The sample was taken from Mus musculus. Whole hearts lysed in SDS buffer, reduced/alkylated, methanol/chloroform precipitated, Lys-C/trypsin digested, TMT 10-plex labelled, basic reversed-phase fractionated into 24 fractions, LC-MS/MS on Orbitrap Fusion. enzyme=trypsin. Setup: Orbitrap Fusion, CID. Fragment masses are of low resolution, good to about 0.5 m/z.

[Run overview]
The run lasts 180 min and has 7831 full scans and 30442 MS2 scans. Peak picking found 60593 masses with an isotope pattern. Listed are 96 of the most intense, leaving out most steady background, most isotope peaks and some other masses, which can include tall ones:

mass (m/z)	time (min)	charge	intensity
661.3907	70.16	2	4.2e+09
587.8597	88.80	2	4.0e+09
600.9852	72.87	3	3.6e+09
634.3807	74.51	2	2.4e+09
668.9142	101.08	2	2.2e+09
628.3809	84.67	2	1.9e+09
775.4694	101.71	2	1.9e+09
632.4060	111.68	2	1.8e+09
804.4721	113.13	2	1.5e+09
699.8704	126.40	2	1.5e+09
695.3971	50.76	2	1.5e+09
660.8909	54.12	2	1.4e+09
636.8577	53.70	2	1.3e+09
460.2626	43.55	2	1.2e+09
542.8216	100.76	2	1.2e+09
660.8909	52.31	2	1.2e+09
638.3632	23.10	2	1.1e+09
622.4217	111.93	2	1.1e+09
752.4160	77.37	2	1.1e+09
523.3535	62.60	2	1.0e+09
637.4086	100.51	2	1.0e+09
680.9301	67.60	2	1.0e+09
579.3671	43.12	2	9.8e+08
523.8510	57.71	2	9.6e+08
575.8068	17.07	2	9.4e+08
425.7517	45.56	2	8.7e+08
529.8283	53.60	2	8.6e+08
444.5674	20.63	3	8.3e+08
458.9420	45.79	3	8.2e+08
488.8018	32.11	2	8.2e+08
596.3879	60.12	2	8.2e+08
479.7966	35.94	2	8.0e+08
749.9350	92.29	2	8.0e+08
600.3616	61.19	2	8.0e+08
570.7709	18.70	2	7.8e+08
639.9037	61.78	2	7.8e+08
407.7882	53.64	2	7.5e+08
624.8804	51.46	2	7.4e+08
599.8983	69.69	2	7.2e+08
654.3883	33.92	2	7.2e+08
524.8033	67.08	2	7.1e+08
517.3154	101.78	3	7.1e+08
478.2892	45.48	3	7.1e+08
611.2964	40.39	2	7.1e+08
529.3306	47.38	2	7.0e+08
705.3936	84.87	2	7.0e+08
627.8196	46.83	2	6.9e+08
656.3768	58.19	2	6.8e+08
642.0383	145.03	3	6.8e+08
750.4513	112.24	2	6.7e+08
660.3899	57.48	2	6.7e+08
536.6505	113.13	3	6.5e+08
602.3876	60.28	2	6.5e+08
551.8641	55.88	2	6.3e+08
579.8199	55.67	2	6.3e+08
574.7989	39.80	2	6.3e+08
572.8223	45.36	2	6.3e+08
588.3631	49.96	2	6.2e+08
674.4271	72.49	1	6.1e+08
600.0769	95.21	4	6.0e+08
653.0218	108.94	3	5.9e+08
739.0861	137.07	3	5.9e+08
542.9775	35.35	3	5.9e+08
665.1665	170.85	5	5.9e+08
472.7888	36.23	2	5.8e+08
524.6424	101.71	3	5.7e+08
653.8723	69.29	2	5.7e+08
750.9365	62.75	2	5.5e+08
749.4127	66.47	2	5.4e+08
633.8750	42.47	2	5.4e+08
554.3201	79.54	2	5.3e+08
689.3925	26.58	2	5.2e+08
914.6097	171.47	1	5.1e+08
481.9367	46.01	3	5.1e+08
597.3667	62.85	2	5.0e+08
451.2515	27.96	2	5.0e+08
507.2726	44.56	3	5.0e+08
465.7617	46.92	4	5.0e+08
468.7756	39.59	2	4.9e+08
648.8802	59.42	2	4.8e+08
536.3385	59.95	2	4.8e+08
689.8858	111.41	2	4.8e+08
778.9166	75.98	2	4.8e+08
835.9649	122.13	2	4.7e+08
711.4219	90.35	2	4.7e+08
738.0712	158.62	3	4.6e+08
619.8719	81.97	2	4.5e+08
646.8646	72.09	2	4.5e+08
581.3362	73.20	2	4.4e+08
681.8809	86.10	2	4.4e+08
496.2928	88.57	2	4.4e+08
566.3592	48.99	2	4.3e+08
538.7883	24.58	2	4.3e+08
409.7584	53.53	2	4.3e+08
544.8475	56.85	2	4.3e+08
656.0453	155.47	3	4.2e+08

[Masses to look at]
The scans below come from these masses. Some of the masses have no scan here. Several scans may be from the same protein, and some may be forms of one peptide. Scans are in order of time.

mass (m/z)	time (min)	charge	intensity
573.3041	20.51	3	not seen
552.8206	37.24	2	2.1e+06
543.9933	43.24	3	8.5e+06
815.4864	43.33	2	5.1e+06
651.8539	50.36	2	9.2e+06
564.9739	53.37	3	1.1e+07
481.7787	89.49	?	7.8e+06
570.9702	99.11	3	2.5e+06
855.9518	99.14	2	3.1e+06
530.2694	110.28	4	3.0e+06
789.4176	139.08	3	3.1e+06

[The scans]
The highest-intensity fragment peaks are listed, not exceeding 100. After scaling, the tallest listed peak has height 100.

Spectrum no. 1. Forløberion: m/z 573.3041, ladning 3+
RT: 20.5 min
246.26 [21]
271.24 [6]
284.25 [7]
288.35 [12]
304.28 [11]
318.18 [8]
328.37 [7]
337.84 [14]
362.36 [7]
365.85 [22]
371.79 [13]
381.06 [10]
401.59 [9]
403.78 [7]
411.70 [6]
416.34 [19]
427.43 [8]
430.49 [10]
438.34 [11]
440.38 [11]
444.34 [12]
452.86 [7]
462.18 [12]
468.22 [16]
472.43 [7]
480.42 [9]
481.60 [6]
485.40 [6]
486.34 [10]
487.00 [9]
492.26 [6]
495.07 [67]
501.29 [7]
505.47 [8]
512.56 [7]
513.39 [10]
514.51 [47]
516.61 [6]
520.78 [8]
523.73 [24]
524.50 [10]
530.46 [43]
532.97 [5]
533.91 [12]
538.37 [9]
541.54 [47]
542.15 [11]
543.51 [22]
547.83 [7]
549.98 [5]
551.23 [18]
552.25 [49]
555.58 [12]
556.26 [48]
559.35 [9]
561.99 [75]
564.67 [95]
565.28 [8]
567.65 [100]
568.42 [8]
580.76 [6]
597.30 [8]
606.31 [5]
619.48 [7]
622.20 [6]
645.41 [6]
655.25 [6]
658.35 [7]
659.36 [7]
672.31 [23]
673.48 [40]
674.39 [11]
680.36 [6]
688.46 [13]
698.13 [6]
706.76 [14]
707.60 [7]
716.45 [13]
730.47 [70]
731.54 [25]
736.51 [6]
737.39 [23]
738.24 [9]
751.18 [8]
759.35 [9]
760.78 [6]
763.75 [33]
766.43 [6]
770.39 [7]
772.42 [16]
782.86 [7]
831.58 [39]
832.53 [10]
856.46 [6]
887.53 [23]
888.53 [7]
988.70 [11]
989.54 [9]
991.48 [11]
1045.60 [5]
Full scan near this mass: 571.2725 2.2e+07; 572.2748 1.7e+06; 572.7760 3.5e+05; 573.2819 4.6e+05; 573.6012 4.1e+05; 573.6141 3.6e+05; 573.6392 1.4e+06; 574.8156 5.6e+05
Putative IDs:
#1 (+229.16)-VTTGGNQTGPNSSIR (secure)
Source protein: Mitochondrial antiviral-signaling protein (Mavs, Q8VCF0)
Marked peaks: y2-17 at 271.24, y2 at 288.35, y7^2 at 365.85, y8^2 at 416.34, b2 at 430.49, b7^2 or y4-18 at 444.34, y4 at 462.18, y9^2 at 480.42, b8^2 at 495.07, b3-18 at 513.39, b9-18^2 at 514.51, b9^2 at 523.73, y5-17 at 559.35, parent-18^3 at 567.65, b5 at 645.41, y6 at 673.48, y6+i at 674.39, y7 at 730.47, y7+i at 731.54, b6 at 759.35, b14-18^2 at 763.75, b14^2 at 772.42, y8 at 831.58, y8+i at 832.53, b7 at 887.53, b7+i at 888.53, b8 at 988.70, b8+i at 989.54, b9 at 1045.60

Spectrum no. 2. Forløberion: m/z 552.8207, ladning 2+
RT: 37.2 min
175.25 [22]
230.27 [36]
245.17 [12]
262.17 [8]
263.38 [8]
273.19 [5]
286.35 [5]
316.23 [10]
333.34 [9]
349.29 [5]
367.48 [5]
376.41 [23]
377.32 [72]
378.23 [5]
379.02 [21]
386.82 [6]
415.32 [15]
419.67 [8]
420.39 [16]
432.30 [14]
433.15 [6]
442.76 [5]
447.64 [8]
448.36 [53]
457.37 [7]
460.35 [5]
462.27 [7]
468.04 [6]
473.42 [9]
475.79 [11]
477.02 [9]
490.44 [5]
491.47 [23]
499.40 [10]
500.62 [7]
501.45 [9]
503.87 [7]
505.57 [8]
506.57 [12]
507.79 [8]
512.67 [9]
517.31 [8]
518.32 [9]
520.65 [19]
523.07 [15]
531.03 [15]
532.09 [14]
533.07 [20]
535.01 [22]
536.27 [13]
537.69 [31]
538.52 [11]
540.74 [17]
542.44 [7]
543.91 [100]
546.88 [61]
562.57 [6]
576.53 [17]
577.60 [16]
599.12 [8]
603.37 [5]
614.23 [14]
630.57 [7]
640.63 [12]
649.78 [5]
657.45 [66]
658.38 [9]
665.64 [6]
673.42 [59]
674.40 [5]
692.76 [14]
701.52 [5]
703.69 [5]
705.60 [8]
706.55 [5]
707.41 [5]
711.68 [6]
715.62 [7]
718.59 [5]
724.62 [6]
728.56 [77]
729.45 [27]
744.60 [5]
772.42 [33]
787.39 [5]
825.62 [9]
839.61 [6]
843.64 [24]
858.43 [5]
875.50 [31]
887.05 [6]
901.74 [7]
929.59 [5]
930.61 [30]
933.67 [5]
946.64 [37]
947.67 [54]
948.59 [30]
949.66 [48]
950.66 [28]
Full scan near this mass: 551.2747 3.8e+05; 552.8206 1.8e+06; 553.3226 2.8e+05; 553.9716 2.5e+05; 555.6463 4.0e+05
Putative IDs:
#1 (+229.16)-FAPQVASR (secure)
Source protein: NAD-dependent protein deacylase sirtuin-5, mitochondrial (Sirt5, Q8K2C6)
Marked peaks: y1 at 175.25, y2-17 at 245.17, y2 at 262.17, y3-17 at 316.23, y3 at 333.34, a1 at 349.29, b1 at 377.32, b1+i at 378.23, y4-17 at 415.32, a2 at 420.39, y4 at 432.30, b2 at 448.36, a3 at 517.31, y5-18 at 542.44, parent-18^2 at 543.91, y6 at 657.45, y6+i at 658.38, b4 at 673.42, b4+i at 674.40, y7 at 728.56, y7+i at 729.45, b5 at 772.42, b6-18 at 825.62, b6 at 843.64, b7 at 930.61

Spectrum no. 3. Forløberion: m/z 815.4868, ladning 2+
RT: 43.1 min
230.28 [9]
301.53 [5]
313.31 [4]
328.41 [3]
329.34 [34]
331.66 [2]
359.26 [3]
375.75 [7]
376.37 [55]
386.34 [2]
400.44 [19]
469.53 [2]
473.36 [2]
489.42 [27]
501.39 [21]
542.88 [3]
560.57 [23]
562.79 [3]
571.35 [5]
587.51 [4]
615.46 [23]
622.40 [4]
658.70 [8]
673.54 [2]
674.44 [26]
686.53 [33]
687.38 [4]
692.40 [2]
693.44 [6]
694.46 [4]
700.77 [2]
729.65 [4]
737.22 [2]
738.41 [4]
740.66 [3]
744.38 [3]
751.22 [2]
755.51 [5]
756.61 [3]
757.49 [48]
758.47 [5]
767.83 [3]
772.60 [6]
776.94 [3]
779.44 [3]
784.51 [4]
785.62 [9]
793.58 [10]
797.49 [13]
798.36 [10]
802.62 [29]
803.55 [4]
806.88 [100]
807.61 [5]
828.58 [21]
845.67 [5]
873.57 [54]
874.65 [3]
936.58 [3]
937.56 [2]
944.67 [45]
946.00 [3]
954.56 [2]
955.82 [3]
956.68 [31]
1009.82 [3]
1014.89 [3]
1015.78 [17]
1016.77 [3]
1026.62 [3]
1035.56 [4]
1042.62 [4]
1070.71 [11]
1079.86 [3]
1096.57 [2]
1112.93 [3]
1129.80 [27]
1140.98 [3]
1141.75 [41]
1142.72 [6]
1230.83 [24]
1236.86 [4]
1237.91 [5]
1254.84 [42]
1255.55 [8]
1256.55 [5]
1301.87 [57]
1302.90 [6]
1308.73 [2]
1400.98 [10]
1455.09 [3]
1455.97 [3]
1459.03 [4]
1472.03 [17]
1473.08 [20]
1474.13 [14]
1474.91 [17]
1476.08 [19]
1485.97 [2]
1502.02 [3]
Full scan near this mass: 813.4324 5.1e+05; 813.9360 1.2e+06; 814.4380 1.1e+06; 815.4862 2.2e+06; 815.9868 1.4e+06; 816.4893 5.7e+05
Putative IDs:
#1 (+229.16)-VATNAAAQNAIK(+229.16) (secure)
Source protein: Talin-2 (Tln2, Q71LX4)
Marked peaks: b1 at 329.34, y1 at 376.37, b2 at 400.44, y2 at 489.42, b3 at 501.39, y3 at 560.57, a4 at 587.51, b4 at 615.46, y4 at 674.44, b5 at 686.53, b5+i at 687.38, b6 at 757.49, b6+i at 758.47, y5-18 at 784.51, y5-17 at 785.62, y5 at 802.62, y5+i at 803.55, parent-18^2 at 806.88, b7 at 828.58, y6 at 873.57, y6+i at 874.65, y7 at 944.67, b8 at 956.68, y8 at 1015.78, y8+i at 1016.77, b9 at 1070.71, y9 at 1129.80, b10 at 1141.75, b10+i at 1142.72, y10 at 1230.83, b11-18 at 1236.86, b11 at 1254.84, y11 at 1301.87, y11+i at 1302.90

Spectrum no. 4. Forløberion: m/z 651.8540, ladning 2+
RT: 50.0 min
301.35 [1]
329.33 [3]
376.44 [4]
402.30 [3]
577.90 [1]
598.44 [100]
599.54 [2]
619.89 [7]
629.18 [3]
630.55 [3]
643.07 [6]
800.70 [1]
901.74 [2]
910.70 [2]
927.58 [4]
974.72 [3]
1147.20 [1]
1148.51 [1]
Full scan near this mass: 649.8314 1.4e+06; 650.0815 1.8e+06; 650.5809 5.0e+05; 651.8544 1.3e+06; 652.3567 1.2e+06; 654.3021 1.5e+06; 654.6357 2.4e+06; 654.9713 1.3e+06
Putative IDs: no peptide assigned

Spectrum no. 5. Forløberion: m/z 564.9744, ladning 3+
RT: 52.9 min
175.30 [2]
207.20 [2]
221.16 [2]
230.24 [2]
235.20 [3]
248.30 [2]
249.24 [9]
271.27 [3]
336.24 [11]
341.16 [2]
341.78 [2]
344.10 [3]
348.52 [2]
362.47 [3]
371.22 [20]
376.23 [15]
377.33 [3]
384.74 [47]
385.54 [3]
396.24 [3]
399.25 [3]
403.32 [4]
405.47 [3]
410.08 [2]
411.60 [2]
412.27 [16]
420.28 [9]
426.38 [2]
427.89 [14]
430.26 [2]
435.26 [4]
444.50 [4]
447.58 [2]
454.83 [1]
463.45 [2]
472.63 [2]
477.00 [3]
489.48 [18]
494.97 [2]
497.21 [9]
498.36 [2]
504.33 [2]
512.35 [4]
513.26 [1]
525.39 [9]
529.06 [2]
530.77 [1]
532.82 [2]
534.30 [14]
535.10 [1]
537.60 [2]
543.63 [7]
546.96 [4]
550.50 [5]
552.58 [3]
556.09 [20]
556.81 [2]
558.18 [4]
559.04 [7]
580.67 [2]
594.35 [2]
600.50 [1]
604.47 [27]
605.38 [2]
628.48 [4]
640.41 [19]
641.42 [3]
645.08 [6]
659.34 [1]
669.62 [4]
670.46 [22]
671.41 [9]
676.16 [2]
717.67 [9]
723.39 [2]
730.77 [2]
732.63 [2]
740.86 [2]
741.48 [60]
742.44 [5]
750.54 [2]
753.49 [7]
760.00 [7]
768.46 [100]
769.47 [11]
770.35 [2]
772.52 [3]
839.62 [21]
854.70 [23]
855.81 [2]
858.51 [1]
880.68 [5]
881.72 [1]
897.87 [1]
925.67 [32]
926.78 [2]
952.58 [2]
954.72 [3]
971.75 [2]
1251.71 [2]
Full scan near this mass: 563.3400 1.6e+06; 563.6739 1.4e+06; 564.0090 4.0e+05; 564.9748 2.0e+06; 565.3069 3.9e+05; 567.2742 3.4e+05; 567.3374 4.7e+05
Putative IDs:
#1 (+229.16)-TLPEALAPHETER (secure)
Source protein: NAD-dependent protein deacylase sirtuin-5, mitochondrial (Sirt5, Q8K2C6)
Marked peaks: y1 at 175.30, b5^2 at 371.22, y6^2 at 384.74, y7^2 at 420.28, b6^2 at 427.89, b2 at 444.50, b7^2 at 463.45, y8^2 at 477.00, y4 at 534.30, b9^2 at 580.67, b10^2 at 645.08, b4 at 670.46, y5 at 671.41, b5 at 741.48, b5+i at 742.44, b12^2 at 760.00, y6 at 768.46, y6+i at 769.47, y7 at 839.62, b6 at 854.70, b6+i at 855.81, b7 at 925.67, b7+i at 926.78, y8 at 952.58

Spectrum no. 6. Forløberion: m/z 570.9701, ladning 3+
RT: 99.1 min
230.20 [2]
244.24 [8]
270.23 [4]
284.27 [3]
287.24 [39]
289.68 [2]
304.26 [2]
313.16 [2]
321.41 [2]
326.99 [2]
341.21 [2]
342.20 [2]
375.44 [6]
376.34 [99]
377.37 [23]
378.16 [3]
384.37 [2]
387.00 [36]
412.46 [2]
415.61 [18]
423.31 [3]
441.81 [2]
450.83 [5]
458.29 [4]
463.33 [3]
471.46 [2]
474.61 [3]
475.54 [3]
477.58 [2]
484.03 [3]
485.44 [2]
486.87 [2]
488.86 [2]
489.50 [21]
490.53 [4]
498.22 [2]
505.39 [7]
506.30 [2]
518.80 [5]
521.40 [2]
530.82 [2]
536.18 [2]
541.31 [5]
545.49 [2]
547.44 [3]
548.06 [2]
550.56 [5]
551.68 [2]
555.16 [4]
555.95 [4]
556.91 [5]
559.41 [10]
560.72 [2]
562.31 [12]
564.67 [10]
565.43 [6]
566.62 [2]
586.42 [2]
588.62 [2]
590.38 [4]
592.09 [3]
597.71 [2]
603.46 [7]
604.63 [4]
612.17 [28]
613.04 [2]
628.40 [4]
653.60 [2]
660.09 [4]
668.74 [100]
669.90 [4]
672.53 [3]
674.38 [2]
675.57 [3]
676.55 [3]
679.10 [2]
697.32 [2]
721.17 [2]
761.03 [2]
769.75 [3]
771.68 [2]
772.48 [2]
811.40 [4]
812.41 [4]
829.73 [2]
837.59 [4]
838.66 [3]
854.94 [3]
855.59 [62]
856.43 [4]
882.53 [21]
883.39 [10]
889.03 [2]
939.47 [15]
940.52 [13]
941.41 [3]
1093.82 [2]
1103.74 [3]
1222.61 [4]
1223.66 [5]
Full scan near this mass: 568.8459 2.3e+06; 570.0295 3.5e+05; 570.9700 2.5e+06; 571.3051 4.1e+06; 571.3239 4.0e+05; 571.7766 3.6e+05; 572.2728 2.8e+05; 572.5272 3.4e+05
Putative IDs:
#1 (+229.16)-EEPPEM(+15.99)ELLK(+229.16) with a sodium ion in place of a proton (+21.982 Da); the site is not settled (probable)
Source protein: Trafficking protein particle complex 8 (Trappc8, A0A286YCX6)
Marked peaks: y1 at 376.34, y1+i at 377.37, y5^2 at 450.83, y2 at 489.50, y2+i at 490.53, b8^2 or y8^2 at 612.17, b9^2 at 668.74, b5 at 811.40, y5-18 at 882.53, y5-18+i at 883.39, b8 at 1222.61, y8 at 1223.66

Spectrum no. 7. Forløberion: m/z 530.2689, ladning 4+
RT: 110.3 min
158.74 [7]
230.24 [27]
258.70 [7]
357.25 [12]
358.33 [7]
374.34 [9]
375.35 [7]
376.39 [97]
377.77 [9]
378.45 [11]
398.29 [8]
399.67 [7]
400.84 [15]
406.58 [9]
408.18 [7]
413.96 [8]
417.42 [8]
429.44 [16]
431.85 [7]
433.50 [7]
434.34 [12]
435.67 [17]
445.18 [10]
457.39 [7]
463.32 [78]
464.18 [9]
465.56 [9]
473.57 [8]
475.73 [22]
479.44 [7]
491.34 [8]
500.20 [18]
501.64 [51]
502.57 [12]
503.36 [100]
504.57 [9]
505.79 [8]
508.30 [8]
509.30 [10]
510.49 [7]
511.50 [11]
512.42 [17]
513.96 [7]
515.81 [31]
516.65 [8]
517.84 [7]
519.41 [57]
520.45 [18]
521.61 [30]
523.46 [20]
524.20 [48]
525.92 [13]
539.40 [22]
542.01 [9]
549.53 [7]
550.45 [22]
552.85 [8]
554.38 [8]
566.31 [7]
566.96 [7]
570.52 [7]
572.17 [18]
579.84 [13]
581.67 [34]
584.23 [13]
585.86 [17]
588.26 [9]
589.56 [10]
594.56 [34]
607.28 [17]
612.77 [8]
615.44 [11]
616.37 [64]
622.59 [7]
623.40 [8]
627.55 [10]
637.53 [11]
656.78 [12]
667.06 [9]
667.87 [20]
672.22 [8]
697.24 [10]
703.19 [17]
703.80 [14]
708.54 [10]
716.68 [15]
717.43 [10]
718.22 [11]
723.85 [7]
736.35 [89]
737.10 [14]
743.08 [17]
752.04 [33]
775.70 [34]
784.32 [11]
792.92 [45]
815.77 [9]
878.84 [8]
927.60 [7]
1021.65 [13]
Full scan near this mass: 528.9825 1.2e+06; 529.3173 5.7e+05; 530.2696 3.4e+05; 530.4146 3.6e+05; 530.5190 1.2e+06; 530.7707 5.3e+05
Putative IDs: not identified

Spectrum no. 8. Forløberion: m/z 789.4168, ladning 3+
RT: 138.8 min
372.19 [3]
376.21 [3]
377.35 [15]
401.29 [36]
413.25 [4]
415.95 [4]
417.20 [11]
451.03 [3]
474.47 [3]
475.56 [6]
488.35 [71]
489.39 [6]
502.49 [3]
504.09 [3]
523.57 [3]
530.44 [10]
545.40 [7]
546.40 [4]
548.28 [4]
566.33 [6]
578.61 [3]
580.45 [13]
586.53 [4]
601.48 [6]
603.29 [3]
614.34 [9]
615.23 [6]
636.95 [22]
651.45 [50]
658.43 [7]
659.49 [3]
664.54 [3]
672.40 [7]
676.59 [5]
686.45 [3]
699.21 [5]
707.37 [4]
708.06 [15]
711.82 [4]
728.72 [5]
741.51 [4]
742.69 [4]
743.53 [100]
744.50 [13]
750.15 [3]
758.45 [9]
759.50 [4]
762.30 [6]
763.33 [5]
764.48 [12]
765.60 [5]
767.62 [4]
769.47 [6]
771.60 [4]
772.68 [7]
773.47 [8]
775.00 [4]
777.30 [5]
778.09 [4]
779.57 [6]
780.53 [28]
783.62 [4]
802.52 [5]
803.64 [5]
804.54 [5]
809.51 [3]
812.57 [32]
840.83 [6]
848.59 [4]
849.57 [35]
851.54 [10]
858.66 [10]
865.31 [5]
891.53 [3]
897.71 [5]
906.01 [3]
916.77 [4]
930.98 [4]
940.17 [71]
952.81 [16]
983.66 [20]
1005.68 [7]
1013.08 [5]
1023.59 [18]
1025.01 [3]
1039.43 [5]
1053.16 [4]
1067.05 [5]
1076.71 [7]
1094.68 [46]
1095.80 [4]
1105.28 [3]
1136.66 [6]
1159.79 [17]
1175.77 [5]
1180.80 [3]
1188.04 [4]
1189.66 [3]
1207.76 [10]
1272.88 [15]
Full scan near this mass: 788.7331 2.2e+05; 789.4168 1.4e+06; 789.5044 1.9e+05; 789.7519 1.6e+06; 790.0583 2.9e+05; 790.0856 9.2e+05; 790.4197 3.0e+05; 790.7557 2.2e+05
Putative IDs:
#1 (+229.16)-VSVVEPGN(+0.98)FIAATSLYSPER (probable)
Source protein: D-beta-hydroxybutyrate dehydrogenase, mitochondrial (Bdh1, Q80XN0)
Marked peaks: y3 at 401.29, y4 at 488.35, y4+i at 489.39, b9^2 at 580.45, b10^2 at 636.95, y5 at 651.45, b12^2 at 708.06, b5 at 743.53, b5+i at 744.50, b13^2 at 758.45, y6 at 764.48, y6+i at 765.60, y15^2 at 812.57, b15-18^2 at 849.57, y7 at 851.54, b15^2 at 858.66, b7 at 897.71, b16^2 at 940.17, b17^2 at 983.66, y9 at 1023.59, y10 at 1094.68, y10+i at 1095.80, b9 at 1159.79, y11 at 1207.76, b10 at 1272.88

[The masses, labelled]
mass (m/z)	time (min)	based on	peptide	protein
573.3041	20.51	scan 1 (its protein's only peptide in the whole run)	(+229.16)-VTTGGNQTGPNSSIR	Mavs (rests on one peptide)
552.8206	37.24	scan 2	(+229.16)-FAPQVASR	Sirt5
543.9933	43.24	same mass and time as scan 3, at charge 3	(+229.16)-VATNAAAQNAIK(+229.16)	Tln2
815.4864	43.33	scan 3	(+229.16)-VATNAAAQNAIK(+229.16)	Tln2
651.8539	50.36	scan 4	unlabelled	-
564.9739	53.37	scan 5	(+229.16)-TLPEALAPHETER	Sirt5
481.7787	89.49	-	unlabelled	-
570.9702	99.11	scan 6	(+229.16)-EEPPEM(+15.99)ELLK(+229.16) plus a sodium ion in place of a proton (+21.982 Da), site not determined	Trappc8
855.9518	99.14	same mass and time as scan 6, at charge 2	(+229.16)-EEPPEM(+15.99)ELLK(+229.16) + a sodium ion in place of a proton (+21.982 Da) (site open)	Trappc8
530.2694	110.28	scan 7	unlabelled	-
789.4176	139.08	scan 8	(+229.16)-VSVVEPGN(+0.98)FIAATSLYSPER	Bdh1

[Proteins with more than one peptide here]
- Scans 2 and 5: 2 peptides of NAD-dependent protein deacylase sirtuin-5, mitochondrial (Sirt5, Q8K2C6). These scans cover residues 260-267 and 296-308 of its 310 residues.